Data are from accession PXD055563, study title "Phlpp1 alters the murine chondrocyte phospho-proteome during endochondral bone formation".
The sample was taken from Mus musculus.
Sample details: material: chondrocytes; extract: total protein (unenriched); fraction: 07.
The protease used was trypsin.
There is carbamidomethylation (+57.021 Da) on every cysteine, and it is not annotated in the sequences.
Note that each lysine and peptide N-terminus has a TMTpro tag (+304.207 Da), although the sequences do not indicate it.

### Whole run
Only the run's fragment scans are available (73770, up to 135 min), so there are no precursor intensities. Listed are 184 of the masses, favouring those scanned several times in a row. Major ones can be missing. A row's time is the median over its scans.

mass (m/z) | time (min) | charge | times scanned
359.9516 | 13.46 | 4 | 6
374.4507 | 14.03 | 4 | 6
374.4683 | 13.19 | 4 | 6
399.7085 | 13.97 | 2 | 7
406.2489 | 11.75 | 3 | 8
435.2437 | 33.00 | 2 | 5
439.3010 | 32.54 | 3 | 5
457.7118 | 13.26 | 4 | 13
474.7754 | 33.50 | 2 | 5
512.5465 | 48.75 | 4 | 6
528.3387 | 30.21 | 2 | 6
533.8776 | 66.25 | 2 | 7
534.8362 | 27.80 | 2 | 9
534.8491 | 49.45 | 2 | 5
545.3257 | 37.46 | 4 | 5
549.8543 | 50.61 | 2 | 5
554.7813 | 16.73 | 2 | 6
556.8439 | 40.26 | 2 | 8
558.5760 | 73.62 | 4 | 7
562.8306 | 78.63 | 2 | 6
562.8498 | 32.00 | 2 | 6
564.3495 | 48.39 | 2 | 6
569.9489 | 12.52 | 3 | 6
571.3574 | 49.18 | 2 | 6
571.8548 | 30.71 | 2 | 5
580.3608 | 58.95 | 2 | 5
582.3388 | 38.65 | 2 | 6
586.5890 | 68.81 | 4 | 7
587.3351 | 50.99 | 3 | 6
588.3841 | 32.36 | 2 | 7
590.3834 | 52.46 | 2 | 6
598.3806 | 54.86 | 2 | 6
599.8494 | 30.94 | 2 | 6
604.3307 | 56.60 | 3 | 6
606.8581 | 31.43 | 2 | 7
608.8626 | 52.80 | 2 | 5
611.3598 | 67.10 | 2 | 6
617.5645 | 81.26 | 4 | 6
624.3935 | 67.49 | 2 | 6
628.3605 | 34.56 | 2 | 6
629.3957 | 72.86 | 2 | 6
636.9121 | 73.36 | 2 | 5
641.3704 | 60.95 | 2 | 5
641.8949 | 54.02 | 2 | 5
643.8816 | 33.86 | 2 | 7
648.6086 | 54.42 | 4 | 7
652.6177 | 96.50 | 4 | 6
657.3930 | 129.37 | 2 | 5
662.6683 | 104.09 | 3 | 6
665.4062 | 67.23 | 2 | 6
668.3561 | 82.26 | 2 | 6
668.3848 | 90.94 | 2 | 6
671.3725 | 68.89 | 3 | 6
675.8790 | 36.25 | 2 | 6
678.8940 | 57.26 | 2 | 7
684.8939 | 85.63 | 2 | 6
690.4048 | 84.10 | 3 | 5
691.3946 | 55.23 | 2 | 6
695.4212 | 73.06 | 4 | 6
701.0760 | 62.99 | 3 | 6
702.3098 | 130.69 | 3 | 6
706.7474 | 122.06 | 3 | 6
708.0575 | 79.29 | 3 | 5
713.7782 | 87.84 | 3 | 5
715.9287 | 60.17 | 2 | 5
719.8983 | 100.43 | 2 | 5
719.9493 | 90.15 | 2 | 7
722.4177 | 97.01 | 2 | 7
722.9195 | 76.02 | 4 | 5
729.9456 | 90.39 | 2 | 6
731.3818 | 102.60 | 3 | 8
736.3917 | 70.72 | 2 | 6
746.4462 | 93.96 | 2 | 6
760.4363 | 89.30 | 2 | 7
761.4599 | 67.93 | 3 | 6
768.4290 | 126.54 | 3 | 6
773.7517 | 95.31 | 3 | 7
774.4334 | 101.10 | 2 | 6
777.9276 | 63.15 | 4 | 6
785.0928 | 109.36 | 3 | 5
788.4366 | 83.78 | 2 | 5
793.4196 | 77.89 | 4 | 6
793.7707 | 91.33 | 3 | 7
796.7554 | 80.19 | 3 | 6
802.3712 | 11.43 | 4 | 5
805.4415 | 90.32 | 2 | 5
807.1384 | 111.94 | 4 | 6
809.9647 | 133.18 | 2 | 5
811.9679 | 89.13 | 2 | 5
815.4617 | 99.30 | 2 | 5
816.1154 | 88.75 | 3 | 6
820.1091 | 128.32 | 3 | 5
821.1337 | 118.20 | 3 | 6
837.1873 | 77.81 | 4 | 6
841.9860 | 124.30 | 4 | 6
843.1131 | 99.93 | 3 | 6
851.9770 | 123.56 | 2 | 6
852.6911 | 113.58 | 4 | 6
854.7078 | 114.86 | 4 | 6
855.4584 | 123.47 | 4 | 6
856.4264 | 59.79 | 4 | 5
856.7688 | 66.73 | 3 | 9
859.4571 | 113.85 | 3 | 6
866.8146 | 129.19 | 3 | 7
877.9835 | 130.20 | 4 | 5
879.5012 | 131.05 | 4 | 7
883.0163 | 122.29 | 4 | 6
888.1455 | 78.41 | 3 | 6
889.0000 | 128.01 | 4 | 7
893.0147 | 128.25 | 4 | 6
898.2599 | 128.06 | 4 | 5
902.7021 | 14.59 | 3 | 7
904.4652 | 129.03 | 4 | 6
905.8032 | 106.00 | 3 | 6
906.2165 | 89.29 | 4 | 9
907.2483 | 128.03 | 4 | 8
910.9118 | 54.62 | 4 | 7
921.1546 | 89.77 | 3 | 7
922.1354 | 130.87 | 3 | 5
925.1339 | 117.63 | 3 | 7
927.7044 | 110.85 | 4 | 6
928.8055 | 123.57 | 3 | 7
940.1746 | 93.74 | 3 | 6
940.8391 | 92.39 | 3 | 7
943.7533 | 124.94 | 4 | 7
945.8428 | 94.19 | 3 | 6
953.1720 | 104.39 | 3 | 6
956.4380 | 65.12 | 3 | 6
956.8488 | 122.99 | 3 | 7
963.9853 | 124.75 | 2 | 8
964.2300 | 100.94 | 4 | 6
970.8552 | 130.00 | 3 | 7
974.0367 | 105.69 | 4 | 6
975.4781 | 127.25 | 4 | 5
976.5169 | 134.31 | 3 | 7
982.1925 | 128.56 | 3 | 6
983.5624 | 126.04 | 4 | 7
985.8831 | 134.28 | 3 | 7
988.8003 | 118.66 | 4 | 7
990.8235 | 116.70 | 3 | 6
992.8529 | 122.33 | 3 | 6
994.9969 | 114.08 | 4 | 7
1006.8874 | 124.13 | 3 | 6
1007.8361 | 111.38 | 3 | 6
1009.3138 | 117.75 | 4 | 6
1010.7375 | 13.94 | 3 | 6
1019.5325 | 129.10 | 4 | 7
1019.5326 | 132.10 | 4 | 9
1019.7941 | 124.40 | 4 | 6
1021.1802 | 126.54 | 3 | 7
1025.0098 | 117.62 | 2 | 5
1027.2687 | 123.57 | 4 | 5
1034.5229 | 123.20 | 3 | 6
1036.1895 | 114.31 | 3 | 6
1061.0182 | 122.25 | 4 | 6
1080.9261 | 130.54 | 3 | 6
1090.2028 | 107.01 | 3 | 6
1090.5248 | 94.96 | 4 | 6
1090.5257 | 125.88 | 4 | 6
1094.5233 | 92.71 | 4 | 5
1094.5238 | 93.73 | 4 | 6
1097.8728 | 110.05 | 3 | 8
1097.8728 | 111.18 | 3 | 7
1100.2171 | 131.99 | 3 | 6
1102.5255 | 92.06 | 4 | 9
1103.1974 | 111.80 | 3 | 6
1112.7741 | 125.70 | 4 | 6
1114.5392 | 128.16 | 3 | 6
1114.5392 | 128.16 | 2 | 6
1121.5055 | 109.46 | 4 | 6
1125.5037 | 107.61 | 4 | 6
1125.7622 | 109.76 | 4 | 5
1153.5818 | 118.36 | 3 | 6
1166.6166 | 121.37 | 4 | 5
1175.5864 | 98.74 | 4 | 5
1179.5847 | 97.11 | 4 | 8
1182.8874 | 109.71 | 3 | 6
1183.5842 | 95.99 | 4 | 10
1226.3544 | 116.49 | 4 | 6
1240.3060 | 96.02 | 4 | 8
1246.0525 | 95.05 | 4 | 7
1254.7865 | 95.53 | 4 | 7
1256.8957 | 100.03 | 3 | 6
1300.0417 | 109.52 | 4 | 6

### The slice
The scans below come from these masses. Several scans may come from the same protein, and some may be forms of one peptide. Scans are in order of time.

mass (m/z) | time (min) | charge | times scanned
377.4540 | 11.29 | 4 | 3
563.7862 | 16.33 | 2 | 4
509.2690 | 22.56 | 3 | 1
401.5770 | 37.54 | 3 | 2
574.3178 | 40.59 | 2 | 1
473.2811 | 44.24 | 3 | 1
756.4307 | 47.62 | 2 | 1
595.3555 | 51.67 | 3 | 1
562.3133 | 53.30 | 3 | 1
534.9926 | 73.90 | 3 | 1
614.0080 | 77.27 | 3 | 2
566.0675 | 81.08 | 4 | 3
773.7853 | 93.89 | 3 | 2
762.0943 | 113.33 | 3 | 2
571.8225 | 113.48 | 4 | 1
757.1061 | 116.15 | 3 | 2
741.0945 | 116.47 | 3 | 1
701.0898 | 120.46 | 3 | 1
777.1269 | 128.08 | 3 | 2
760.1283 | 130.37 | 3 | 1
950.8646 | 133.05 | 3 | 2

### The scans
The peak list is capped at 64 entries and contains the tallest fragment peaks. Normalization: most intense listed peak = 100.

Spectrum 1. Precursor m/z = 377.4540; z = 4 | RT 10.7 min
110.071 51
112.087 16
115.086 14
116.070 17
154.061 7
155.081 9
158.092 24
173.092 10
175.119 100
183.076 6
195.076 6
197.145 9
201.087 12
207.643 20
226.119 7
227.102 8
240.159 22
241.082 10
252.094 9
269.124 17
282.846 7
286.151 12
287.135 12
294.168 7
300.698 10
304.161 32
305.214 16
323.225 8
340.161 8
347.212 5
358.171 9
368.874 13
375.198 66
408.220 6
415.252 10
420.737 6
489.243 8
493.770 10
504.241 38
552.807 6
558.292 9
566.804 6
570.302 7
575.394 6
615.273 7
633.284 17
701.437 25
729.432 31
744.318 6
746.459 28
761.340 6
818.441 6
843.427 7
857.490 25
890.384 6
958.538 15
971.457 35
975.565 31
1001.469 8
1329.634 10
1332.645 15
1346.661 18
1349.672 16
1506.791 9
Match: RREQEEAER
Certainty: high, 99%
Protein: Capping protein-inhibiting regulator of actin dynamics (Cracd, Q5PR69)
Peak identities:
175.119  y1
304.161  y2
375.198  y3
504.241  y4
633.284  y5
761.340  y6
890.384  y7
746.459  b3
566.804  b6(2+)
158.092  y1-17
286.151  y2-18
287.135  y2-17
358.171  y3-17
615.273  y5-18
744.318  y6-17
300.698  b2-17(2+)
729.432  b3-17
857.490  b4-17
493.770  b5-17(2+)
558.292  b6-17(2+)
1506.791  parent
173.092  int. EA-28
183.076  int. EA-18
201.087  int. EA
112.087  immonium R-17
305.214  intact tag

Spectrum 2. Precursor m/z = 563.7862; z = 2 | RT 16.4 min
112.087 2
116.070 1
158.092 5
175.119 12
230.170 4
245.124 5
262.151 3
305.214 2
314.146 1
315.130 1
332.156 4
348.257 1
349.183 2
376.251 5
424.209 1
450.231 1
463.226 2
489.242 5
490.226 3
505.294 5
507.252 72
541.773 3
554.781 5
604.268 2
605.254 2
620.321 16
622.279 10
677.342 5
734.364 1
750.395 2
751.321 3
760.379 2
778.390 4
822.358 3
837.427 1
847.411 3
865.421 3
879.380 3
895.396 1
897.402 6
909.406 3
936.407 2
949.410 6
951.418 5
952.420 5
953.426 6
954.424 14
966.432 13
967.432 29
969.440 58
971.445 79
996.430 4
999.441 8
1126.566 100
Match: AEN(deam)GTSSR
Certainty: high, 99%
Protein: Translocating chain-associated membrane protein 2 (Tram2, Q924Z5)
Peak identities:
175.119  y1
262.151  y2
349.183  y3
450.231  y4
507.252  y5
622.279  y6
751.321  y7
376.251  b1
505.294  b2
620.321  b3
677.342  b4
778.390  b5
865.421  b6
158.092  y1-17
245.124  y2-17
332.156  y3-17
489.242  y5-18
490.226  y5-17
604.268  y6-18
605.254  y6-17
760.379  b5-18
847.411  b6-18
348.257  a1
750.395  a5
837.427  a6
554.781  parent-18(2+)
1126.566  parent
112.087  immonium R-17
305.214  intact tag

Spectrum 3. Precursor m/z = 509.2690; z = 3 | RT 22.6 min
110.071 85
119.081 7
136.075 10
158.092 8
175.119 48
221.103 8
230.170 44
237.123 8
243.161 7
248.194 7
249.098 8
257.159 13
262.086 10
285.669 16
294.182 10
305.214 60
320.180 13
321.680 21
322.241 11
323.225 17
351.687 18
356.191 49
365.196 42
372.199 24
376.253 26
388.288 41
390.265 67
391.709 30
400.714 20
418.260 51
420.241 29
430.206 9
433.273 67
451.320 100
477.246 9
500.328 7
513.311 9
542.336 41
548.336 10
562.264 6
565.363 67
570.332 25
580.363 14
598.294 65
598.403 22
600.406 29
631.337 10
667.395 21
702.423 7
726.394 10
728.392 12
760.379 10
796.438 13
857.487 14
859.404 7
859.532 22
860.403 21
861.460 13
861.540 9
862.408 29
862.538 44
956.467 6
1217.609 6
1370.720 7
Match: QHCESEK
Certainty: high, 99%
Protein: Breast cancer metastasis-suppressor 1-like protein (Brms1l, Q3U1T3)
Peak identities:
451.320  y1
580.363  y2
667.395  y3
796.438  y4
956.467  y5
433.273  b1
570.332  b2
285.669  b2(2+)
859.404  b4
430.206  b4(2+)
542.336  a2
110.071  immonium H
305.214  intact tag

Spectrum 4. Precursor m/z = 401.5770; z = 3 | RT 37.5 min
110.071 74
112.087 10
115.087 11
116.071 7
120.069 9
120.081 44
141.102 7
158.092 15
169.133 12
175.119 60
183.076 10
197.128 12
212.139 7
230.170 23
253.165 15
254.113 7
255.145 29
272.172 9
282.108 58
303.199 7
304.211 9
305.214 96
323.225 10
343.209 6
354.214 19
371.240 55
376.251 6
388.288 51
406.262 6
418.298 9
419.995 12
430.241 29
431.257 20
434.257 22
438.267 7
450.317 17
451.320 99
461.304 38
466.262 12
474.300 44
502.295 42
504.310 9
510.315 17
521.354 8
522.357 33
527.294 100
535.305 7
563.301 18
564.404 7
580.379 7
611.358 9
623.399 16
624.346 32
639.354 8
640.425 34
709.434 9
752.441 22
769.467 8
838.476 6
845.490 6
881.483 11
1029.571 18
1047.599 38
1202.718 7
Match: EELRPVR
Certainty: fairly high, 95%
Protein: Bridging integrator 3 (Bin3, Q9JI08)
Peak identities:
175.119  y1
371.240  y3
640.425  y5
769.467  y6
434.257  b1
563.301  b2
158.092  y1-17
354.214  y3-17
510.315  y4-17
623.399  y5-17
752.441  y6-17
406.262  a1
535.305  a2
1202.718  parent
112.087  immonium R-17
305.214  intact tag

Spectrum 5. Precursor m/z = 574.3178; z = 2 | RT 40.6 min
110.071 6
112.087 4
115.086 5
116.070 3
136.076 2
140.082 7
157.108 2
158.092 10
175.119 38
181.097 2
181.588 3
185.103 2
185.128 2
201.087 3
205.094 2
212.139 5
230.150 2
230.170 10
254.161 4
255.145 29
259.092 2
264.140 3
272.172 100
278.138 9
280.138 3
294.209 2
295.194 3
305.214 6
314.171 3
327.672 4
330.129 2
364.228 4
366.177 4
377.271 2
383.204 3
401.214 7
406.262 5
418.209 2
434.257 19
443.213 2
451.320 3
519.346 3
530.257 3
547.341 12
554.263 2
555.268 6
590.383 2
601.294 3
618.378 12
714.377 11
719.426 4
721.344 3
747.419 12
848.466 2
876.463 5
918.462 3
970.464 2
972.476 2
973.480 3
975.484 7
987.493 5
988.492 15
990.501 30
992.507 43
Match: EIAEEPR
Certainty: high, 99%
Protein: Capping protein-inhibiting regulator of actin dynamics (Cracd, Q5PR69)
Peak identities:
175.119  y1
272.172  y2
401.214  y3
530.257  y4
601.294  y5
714.377  y6
434.257  b1
547.341  b2
618.378  b3
747.419  b4
876.463  b5
157.108  y1-18
158.092  y1-17
254.161  y2-18
255.145  y2-17
383.204  y3-18
406.262  a1
519.346  a2
590.383  a3
719.426  a4
848.466  a5
185.128  int. IA
201.087  int. AE
259.092  int. EE
314.171  int. IAE
330.129  int. AEE
443.213  int. IAEE
112.087  immonium R-17
305.214  intact tag

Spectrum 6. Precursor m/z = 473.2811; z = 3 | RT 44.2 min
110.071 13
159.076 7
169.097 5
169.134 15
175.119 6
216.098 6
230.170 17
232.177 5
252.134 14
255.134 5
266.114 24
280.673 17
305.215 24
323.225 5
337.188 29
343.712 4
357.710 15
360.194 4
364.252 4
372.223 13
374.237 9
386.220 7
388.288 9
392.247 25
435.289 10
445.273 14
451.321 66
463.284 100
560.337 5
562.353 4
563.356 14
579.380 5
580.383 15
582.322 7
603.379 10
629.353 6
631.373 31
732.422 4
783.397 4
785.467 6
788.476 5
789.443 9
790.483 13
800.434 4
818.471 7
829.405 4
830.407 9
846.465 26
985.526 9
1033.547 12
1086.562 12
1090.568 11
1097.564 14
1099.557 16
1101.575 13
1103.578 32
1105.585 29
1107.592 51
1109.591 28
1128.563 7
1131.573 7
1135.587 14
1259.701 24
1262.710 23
Match: SAVARSRPGGR
Certainty: medium, 75%
Peak identities:
175.119  y1
629.353  y6
392.247  b1
463.284  b2
562.353  b3
445.273  b2-18
364.252  a1
435.289  a2
305.215  intact tag

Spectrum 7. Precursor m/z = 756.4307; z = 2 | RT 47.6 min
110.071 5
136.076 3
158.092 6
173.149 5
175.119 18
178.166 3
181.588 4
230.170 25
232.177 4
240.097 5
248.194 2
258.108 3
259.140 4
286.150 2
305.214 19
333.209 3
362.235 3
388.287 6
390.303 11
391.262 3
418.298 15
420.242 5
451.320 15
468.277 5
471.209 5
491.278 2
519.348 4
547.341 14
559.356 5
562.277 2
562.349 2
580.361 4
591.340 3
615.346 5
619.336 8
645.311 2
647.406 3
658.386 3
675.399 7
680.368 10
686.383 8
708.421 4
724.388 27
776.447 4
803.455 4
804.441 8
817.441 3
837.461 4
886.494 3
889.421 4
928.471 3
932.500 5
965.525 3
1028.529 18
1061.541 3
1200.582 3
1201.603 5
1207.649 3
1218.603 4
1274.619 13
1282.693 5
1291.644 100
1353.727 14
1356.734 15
Match: LEQEQEK
Certainty: high, 99%
Protein: Nesprin-1 (Syne1, Q6ZWR6) (or a close relative)
Peak identities:
451.320  y1
580.361  y2
708.421  y3
837.461  y4
965.525  y5
418.298  b1
547.341  b2
675.399  b3
804.441  b4
932.500  b5
1061.541  b6
562.349  y2-18
390.303  a1
519.348  a2
647.406  a3
776.447  a4
305.214  intact tag

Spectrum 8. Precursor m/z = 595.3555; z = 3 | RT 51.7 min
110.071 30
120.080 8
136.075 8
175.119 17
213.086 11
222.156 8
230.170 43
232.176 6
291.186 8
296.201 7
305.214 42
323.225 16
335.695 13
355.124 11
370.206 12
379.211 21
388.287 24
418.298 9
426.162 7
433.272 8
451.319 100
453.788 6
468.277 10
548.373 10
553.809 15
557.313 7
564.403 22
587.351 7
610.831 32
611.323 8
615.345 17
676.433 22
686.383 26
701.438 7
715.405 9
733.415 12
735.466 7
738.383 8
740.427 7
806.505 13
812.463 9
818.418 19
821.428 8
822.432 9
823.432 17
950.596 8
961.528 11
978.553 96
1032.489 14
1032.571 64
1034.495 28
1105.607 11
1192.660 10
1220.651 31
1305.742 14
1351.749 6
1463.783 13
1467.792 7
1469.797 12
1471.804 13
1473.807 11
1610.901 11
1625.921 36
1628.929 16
Match: RSTTLDAGNIK
Certainty: high, 99%
Protein: Pre-mRNA-processing factor 40 homolog A (Prpf40a, Q9R1C7)
Peak identities:
451.319  y1
564.403  y2
735.466  y4
806.505  y5
978.553  b6
553.809  b8(2+)
1220.651  b9
610.831  b9(2+)
1305.742  y10-18
733.415  b4-17
961.528  b6-17
1032.571  b7-17
1192.660  a9
305.214  intact tag

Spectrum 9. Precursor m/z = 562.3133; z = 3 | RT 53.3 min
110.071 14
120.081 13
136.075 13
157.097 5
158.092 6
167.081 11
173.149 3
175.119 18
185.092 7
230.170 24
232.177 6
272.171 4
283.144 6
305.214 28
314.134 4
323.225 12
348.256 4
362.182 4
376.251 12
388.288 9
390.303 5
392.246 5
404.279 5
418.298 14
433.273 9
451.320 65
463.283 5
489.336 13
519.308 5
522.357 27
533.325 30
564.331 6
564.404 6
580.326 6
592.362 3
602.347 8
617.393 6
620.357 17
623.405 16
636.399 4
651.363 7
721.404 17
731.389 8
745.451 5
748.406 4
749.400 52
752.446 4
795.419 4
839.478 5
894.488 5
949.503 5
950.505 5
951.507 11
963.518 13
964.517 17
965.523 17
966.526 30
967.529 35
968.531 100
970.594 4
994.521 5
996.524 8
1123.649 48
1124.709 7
Match: LDSEPSETAK
Certainty: high, 99%
Protein: Capping protein-inhibiting regulator of actin dynamics (Cracd, Q5PR69)
Peak identities:
451.320  y1
522.357  y2
623.405  y3
752.446  y4
839.478  y5
418.298  b1
533.325  b2
620.357  b3
749.400  b4
602.347  b3-18
731.389  b4-18
390.303  a1
592.362  a3
721.404  a4
314.134  int. SEP
305.214  intact tag

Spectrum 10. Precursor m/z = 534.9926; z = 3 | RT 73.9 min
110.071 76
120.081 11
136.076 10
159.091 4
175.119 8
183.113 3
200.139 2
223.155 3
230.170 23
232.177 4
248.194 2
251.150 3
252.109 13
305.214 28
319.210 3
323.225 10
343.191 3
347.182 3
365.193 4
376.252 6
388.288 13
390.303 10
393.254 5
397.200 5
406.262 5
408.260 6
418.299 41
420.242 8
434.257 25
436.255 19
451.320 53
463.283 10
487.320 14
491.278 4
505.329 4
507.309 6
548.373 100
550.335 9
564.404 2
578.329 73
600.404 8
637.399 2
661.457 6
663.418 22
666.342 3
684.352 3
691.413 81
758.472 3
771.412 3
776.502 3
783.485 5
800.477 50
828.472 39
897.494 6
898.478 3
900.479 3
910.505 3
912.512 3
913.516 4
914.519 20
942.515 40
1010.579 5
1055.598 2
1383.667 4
Match: LCLHNLPK
Certainty: high, 99%
Protein: RNA-binding protein 28 (Rbm28, Q8CGC6)
Peak identities:
451.320  y1
548.373  y2
661.457  y3
418.299  b1
578.329  b2
691.413  b3
828.472  b4
942.515  b5
1055.598  b6
758.472  y4-17
390.303  a1
550.335  a2
663.418  a3
800.477  a4
914.519  a5
223.155  int. LH-28
251.150  int. LH
252.109  int. HN
365.193  int. LHN
110.071  immonium H
305.214  intact tag

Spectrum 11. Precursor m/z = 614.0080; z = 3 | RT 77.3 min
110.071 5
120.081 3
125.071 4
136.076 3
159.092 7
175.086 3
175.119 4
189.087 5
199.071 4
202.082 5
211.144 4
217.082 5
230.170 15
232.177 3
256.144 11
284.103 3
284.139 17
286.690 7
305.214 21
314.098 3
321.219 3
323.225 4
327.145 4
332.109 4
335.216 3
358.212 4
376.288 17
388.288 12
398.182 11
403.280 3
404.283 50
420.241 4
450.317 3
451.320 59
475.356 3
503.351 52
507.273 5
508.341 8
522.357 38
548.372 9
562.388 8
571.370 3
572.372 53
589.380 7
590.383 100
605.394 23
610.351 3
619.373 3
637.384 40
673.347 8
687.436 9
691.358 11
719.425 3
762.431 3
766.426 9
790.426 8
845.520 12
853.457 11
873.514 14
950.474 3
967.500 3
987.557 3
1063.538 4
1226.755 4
Match: VVSPWNSEDAK
Certainty: high, 99%
Protein: Pyruvate dehydrogenase E1 component subunit beta, mitochondrial (Pdhb, Q9D051)
Peak identities:
451.320  y1
522.357  y2
637.384  y3
766.426  y4
853.457  y5
967.500  y6
404.283  b1
503.351  b2
590.383  b3
687.436  b4
873.514  b5
987.557  b6
619.373  y3-18
950.474  y6-17
572.372  b3-18
376.288  a1
475.356  a2
562.388  a3
845.520  a5
189.087  int. SE-28
199.071  int. SE-18
202.082  int. NS
217.082  int. SE
256.144  int. PW-28
284.139  int. PW
314.098  int. SED-18
332.109  int. SED
398.182  int. PWN
159.092  immonium W
305.214  intact tag

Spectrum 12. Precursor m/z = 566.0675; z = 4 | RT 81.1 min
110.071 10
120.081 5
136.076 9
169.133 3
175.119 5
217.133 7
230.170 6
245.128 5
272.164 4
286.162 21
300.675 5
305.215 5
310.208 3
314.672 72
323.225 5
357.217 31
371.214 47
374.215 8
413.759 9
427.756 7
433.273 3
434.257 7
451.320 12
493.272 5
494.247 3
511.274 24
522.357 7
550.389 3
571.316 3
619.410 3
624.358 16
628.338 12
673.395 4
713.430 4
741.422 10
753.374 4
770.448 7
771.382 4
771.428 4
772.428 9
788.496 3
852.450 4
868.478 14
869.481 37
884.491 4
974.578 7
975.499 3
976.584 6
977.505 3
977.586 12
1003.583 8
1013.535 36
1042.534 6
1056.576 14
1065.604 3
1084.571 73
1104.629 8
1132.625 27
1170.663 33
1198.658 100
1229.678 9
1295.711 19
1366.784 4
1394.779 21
Match: RPPDNEALPVPFLHAQR
Certainty: high, 99%
Protein: GPI-anchor transamidase component PIGT (Pigt, Q8BXQ2)
Peak identities:
175.119  y1
374.215  y3
511.274  y4
624.358  y5
771.428  y6
868.478  y7
852.450  y15(2+)
770.448  b4
884.491  b5
1013.535  b6
1084.571  b7
494.247  y4-17
1056.576  a7
110.071  immonium H
120.081  immonium F
305.215  intact tag

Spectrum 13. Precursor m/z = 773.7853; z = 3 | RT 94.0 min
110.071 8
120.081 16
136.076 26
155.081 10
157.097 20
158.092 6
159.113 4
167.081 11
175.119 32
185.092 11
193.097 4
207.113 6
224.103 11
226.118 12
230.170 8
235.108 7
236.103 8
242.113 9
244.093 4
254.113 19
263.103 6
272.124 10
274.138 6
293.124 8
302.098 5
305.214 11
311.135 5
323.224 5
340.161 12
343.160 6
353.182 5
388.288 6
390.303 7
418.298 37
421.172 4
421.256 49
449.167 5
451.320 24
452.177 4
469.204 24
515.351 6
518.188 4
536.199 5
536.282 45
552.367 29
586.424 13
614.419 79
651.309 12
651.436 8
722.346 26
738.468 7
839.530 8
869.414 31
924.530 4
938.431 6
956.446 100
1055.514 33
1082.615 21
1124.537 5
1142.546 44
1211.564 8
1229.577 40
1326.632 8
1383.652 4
Match: LPVPQNEVITDASVTK
Certainty: high, 99%
Protein: Echinoderm microtubule-associated protein-like 4 (Eml4, Q3UMY5)
Peak identities:
451.320  y1
552.367  y2
651.436  y3
738.468  y4
924.530  y6
418.298  b1
515.351  b2
614.419  b3
839.530  b5
1082.615  b7
390.303  a1
586.424  a3
340.161  int. PQN
343.160  int. NEV
469.204  int. PQNE
536.282  int. PVPQN
305.214  intact tag

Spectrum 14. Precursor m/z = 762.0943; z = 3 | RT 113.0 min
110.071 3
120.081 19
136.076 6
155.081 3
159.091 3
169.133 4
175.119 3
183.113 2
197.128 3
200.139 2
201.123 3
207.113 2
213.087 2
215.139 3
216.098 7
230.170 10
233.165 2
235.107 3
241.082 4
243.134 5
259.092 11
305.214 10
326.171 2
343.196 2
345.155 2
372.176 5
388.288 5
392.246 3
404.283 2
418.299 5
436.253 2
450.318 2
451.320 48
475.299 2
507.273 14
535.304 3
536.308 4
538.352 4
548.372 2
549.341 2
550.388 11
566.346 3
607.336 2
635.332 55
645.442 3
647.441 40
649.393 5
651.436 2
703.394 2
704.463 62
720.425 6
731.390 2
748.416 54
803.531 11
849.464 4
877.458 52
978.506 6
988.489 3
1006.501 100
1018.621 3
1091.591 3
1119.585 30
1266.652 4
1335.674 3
Match: SDQLEELFSQVGPVK
Certainty: high, 99%
Protein: RNA-binding protein 28 (Rbm28, Q8CGC6)
Peak identities:
451.320  y1
550.388  y2
647.441  y3
704.463  y4
803.531  y5
1018.621  y7
392.246  b1
507.273  b2
635.332  b3
748.416  b4
877.458  b5
1006.501  b6
1119.585  b7
1266.652  b8
731.390  b4-17
988.489  b6-18
1335.674  b9-18
607.336  a3
720.425  a4
849.464  a5
978.506  a6
1091.591  a7
155.081  int. GP
169.133  int. PV-28
197.128  int. PV
207.113  int. FS-28
215.139  int. LE-28
216.098  int. SQ
235.107  int. FS
241.082  int. EE-18
243.134  int. LE
259.092  int. EE
372.176  int. LEE
120.081  immonium F
305.214  intact tag

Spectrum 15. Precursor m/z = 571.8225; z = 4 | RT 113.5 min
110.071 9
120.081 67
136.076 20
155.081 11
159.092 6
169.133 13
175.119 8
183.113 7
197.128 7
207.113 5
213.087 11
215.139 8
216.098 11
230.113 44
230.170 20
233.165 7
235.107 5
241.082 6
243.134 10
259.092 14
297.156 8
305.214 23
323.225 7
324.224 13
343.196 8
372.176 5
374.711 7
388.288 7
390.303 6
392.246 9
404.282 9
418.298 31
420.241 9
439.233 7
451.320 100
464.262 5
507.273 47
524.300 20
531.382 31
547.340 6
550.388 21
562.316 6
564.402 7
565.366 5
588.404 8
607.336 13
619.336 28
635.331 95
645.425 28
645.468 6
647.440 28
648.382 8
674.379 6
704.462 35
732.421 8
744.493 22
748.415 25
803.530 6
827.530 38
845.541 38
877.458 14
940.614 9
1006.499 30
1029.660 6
Same neutral mass as scan 14, in a different charge state and at about the same time. The peaks in common include scan 14's b4, b5, b6, y1, y2, y3, y4 and y5.
Match: SDQLEELFSQVGPVK
Certainty: high, 99%
Protein: RNA-binding protein 28 (Rbm28, Q8CGC6)
Peak identities:
451.320  y1
550.388  y2
647.440  y3
324.224  y3(2+)
704.462  y4
803.530  y5
392.246  b1
507.273  b2
635.331  b3
748.415  b4
877.458  b5
1006.499  b6
607.336  a3
155.081  int. GP
169.133  int. PV-28
197.128  int. PV
207.113  int. FS-28
215.139  int. LE-28
216.098  int. SQ
235.107  int. FS
241.082  int. EE-18
243.134  int. LE
259.092  int. EE
372.176  int. LEE
120.081  immonium F
305.214  intact tag

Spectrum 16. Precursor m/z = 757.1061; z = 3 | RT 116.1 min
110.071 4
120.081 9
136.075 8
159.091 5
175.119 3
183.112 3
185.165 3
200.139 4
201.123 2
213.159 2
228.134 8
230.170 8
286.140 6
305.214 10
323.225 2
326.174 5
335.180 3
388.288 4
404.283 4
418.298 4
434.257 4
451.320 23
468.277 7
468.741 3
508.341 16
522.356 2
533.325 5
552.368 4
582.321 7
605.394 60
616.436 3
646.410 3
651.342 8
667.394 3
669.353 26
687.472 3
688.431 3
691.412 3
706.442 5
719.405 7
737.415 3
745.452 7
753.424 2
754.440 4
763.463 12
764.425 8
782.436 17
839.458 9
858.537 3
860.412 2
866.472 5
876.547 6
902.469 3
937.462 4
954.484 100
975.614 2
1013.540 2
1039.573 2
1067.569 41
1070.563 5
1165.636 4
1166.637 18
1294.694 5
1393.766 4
Match: YNSLGDLVQVLGTPGK
Certainty: high, 99%
Protein: NHL repeat-containing protein 3 (Nhlrc3, Q8CCH2)
Peak identities:
451.320  y1
508.341  y2
605.394  y3
706.442  y4
763.463  y5
876.547  y6
975.614  y7
468.277  b1
582.321  b2
669.353  b3
782.436  b4
839.458  b5
954.484  b6
1067.569  b7
1166.637  b8
1294.694  b9
1393.766  b10
688.431  y4-18
745.452  y5-18
858.537  y6-18
651.342  b3-18
764.425  b4-18
937.462  b6-17
754.440  a4
1039.573  a7
183.112  int. SL-18
185.165  int. LV-28
200.139  int. VQ-28
201.123  int. SL
213.159  int. LV
228.134  int. VQ
286.140  int. LGD
136.075  immonium Y
305.214  intact tag

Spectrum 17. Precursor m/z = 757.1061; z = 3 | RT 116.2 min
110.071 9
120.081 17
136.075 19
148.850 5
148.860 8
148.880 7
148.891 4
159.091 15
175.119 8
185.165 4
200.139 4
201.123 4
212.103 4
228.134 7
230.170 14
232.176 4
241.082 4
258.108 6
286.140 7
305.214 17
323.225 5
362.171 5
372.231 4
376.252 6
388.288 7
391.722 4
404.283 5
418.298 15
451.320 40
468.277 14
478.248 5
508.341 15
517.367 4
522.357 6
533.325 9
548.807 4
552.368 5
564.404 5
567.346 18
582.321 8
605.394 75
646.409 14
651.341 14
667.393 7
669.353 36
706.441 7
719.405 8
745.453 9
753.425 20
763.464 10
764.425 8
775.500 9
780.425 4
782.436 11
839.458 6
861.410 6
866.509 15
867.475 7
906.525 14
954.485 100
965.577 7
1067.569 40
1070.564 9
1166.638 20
The same precursor as scan 16 and at about the same time. The peaks in common include scan 16's b6, b7, b8, y1, y2, y3, y4 and y5.
Match: YNSLGDLVQVLGTPGK
Certainty: high, 99%
Protein: NHL repeat-containing protein 3 (Nhlrc3, Q8CCH2)
Peak identities:
451.320  y1
508.341  y2
605.394  y3
706.441  y4
763.464  y5
468.277  b1
582.321  b2
669.353  b3
782.436  b4
839.458  b5
954.485  b6
1067.569  b7
1166.638  b8
745.453  y5-18
651.341  b3-18
764.425  b4-18
200.139  int. VQ-28
201.123  int. SL
228.134  int. VQ
286.140  int. LGD
136.075  immonium Y
305.214  intact tag

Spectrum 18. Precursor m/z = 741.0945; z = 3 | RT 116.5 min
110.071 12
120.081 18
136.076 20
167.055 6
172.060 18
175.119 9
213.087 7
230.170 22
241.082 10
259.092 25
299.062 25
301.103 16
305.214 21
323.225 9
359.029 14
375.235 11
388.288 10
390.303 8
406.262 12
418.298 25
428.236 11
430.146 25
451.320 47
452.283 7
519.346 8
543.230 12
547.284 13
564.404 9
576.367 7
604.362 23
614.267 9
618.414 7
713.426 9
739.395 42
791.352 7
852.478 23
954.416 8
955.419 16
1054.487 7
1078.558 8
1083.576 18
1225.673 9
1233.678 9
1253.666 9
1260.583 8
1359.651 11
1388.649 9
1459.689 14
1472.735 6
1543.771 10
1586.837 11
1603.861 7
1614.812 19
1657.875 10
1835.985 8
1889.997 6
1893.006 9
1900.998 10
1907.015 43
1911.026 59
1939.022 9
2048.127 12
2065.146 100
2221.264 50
Match: TIVQLENEIYQIK and a sodium ion in place of a proton (+21.982 Da), position not fixed by the fragments
Certainty: low, 40%
Protein: Pre-mRNA-splicing factor SPF27 (Bcas2, Q9D287), if the peptide is right
Peak identities:
451.320  y1
564.404  y2
1233.678  y7
1603.861  y10
406.262  b1
519.346  b2
618.414  b3
1253.666  b8
1657.875  b11
1586.837  y10-17
1225.673  a8
2221.264  parent
136.076  immonium Y
305.214  intact tag

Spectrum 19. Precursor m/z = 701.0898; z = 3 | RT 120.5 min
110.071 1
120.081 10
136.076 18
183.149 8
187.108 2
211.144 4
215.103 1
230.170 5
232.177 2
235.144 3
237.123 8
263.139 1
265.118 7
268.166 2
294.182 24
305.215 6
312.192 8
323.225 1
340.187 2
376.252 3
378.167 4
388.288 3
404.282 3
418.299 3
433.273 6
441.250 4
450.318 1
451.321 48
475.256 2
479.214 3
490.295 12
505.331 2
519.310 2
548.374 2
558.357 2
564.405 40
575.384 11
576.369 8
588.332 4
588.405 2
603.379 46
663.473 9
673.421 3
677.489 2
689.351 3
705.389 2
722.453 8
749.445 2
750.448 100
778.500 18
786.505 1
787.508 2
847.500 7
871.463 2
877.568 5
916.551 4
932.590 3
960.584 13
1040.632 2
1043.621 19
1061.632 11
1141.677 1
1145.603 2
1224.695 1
Match: QGIFPITYVDVLK
Certainty: high, 99%
Protein: Sorbin and SH3 domain-containing protein 1 (Sorbs1, Q62417)
Peak identities:
451.321  y1
564.405  y2
663.473  y3
778.500  y4
877.568  y5
1040.632  y6
1141.677  y7
433.273  b1
490.295  b2
603.379  b3
750.448  b4
847.500  b5
960.584  b6
1061.632  b7
1224.695  b8
1043.621  b7-18
575.384  a3
722.453  a4
932.590  a6
183.149  int. PI-28
187.108  int. VD-28
211.144  int. PI
215.103  int. VD
235.144  int. YV-28
237.123  int. TY-28
263.139  int. YV
265.118  int. TY
294.182  int. PIT-18
312.192  int. PIT
378.167  int. YVD
475.256  int. PITY
479.214  int. TYVD
689.351  int. PITYVD
120.081  immonium F
136.076  immonium Y
305.215  intact tag

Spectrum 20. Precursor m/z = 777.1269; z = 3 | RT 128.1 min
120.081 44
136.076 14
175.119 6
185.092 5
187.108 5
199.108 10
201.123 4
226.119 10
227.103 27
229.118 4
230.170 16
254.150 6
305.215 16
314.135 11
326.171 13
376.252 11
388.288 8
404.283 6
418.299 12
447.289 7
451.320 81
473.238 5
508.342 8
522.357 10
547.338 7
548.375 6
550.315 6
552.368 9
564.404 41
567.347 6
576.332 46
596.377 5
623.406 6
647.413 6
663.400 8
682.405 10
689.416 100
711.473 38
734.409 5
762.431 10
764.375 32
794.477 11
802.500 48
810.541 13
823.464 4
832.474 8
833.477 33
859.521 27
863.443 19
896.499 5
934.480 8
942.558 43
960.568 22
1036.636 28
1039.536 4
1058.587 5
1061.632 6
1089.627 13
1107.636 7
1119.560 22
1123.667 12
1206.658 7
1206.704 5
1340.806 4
Match: AAELIGTFVSPEVFLK
Certainty: high, 99%
Protein: Dynein axonemal assembly factor 5 (Dnaaf5, B9EJR8)
Peak identities:
451.320  y1
564.404  y2
711.473  y3
810.541  y4
1036.636  y6
1123.667  y7
376.252  b1
447.289  b2
576.332  b3
689.416  b4
802.500  b5
859.521  b6
960.568  b7
1107.636  b8
1206.704  b9
942.558  b7-18
1089.627  b8-18
185.092  int. SP
187.108  int. VS
199.108  int. PE-28
201.123  int. EV-28
227.103  int. PE
229.118  int. EV
314.135  int. SPE
326.171  int. PEV
473.238  int. PEVF
120.081  immonium F
305.215  intact tag

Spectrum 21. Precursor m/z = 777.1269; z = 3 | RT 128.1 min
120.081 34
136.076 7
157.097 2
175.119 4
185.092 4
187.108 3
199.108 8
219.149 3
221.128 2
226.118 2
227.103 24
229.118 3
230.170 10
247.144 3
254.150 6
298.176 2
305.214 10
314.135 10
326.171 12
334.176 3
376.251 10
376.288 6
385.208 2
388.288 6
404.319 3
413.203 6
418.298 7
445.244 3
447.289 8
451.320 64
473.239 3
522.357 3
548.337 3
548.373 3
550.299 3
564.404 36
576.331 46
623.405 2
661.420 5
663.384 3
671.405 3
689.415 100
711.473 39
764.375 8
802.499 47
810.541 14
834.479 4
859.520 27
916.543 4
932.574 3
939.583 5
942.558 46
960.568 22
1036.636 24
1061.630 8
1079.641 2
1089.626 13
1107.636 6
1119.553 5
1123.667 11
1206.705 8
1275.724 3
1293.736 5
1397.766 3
Same precursor as scan 20 and at about the same time. The peaks in common include scan 20's b8, b9, y1, y2, y3, y4, y6 and y7.
Match: AAELIGTFVSPEVFLK
Certainty: high, 99%
Protein: Dynein axonemal assembly factor 5 (Dnaaf5, B9EJR8)
Peak identities:
451.320  y1
564.404  y2
711.473  y3
810.541  y4
939.583  y5
1036.636  y6
1123.667  y7
376.251  b1
447.289  b2
576.331  b3
689.415  b4
802.499  b5
859.520  b6
960.568  b7
1107.636  b8
1206.705  b9
1293.736  b10
671.405  b4-18
942.558  b7-18
1089.626  b8-18
1275.724  b10-18
548.337  a3
661.420  a4
932.574  a7
1079.641  a8
157.097  int. SP-28
185.092  int. SP
187.108  int. VS
199.108  int. PE-28
219.149  int. FV-28
227.103  int. PE
229.118  int. EV
247.144  int. FV
314.135  int. SPE
326.171  int. PEV
334.176  int. FVS
413.203  int. VSPE
473.239  int. PEVF
120.081  immonium F
305.214  intact tag

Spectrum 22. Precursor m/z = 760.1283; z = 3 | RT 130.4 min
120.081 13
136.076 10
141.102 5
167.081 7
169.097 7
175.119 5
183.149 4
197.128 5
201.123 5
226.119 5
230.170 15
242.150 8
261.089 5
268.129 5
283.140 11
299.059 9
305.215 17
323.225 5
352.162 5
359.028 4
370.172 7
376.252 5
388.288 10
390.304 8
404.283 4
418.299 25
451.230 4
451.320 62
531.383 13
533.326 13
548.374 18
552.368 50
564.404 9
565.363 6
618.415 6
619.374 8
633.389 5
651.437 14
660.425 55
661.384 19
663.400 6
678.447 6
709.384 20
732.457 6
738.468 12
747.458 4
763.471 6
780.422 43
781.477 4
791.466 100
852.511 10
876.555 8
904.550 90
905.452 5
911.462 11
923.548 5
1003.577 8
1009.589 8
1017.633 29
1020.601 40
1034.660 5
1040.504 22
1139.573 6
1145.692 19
Match: LLEMLIQLPANSVTK
Certainty: high, 99%
Protein: GPI-anchor transamidase component PIGT (Pigt, Q8BXQ2)
Peak identities:
451.320  y1
552.368  y2
651.437  y3
738.468  y4
852.511  y5
923.548  y6
1020.601  y7
418.299  b1
531.383  b2
660.425  b3
791.466  b4
904.550  b5
1017.633  b6
1145.692  b7
1003.577  y7-17
390.304  a1
763.471  a4
876.555  a5
141.102  int. PA-28
169.097  int. PA
201.123  int. VT
242.150  int. IQ
261.089  int. EM
283.140  int. PAN
370.172  int. PANS
305.215  intact tag

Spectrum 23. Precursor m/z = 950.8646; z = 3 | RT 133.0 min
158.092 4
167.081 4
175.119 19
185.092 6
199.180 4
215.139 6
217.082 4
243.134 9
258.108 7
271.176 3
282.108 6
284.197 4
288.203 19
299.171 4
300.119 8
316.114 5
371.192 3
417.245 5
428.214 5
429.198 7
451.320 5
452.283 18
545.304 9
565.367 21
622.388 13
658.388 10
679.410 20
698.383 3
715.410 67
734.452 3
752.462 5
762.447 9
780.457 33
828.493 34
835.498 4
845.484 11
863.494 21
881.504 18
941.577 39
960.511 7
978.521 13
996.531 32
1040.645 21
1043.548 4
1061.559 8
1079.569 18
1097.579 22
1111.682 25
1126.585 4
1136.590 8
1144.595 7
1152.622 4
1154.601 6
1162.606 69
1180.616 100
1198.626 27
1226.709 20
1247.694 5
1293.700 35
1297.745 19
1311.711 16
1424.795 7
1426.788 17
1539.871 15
Match: FLGGTTDTTILEADAVLLGLQEIR
Certainty: high, 99%
Protein: Small ribosomal subunit protein bS1m (Mrps28, Q9CY16)
Peak identities:
175.119  y1
288.203  y2
417.245  y3
545.304  y4
658.388  y5
715.410  y6
828.493  y7
941.577  y8
1040.645  y9
1111.682  y10
1226.709  y11
1297.745  y12
1426.788  y13
1539.871  y14
452.283  b1
565.367  b2
622.388  b3
679.410  b4
780.457  b5
881.504  b6
996.531  b7
1097.579  b8
1198.626  b9
1311.711  b10
1424.795  b11
158.092  y1-17
271.176  y2-17
698.383  y6-17
762.447  b5-18
863.494  b6-18
978.521  b7-18
1079.569  b8-18
1180.616  b9-18
1293.700  b10-18
752.462  a5
215.139  int. TI
217.082  int. TD
243.134  int. LE
258.108  int. QE
284.197  int. AVL
299.171  int. GLQ
316.114  int. EAD
371.192  int. LQE
428.214  int. GLQE
429.198  int. LEAD

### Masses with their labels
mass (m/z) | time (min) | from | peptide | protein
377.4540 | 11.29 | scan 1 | RREQEEAER | Cracd
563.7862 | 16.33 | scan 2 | AEN(deam)GTSSR | Tram2
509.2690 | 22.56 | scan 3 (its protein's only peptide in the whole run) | QHCESEK | Brms1l (rests on one peptide)
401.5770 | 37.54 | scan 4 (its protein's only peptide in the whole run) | EELRPVR | Bin3 (rests on one peptide)
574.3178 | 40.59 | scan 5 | EIAEEPR | Cracd
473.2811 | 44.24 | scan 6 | SAVARSRPGGR (uncertain) | -
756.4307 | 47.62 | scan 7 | LEQEQEK | Syne1 (or a close relative)
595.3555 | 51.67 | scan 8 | RSTTLDAGNIK | Prpf40a
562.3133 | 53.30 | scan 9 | LDSEPSETAK | Cracd
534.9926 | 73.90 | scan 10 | LCLHNLPK | Rbm28
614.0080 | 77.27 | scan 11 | VVSPWNSEDAK | Pdhb
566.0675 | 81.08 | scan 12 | RPPDNEALPVPFLHAQR | Pigt
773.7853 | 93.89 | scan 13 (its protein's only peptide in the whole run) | LPVPQNEVITDASVTK | Eml4 (rests on one peptide)
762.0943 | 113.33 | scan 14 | SDQLEELFSQVGPVK | Rbm28
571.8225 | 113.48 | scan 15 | SDQLEELFSQVGPVK | Rbm28
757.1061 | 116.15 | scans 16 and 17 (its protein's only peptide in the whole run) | YNSLGDLVQVLGTPGK | Nhlrc3 (rests on one peptide)
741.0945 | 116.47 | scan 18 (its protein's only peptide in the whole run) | TIVQLENEIYQIK + a sodium ion in place of a proton (+21.982 Da) (site open) (only a guess) | Bcas2, if the peptide is right (rests on one peptide)
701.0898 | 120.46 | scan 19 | QGIFPITYVDVLK | Sorbs1
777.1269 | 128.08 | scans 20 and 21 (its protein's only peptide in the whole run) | AAELIGTFVSPEVFLK | Dnaaf5 (rests on one peptide)
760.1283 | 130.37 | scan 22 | LLEMLIQLPANSVTK | Pigt
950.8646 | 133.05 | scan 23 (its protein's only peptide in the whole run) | FLGGTTDTTILEADAVLLGLQEIR | Mrps28 (rests on one peptide)

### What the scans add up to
- Scans 1, 5 and 9: 3 peptides of Capping protein-inhibiting regulator of actin dynamics (Cracd, Q5PR69). These scans cover residues 336-344, 534-540 and 1058-1067 of its 1291 residues.
- Scans 10, 14 and 15: 2 peptides of RNA-binding protein 28 (Rbm28, Q8CGC6). These scans cover residues 17-31 and 479-486 of its 750 residues.
- Scans 12 and 22: 2 peptides of GPI-anchor transamidase component PIGT (Pigt, Q8BXQ2). These scans cover residues 344-360 and 431-445 of its 582 residues.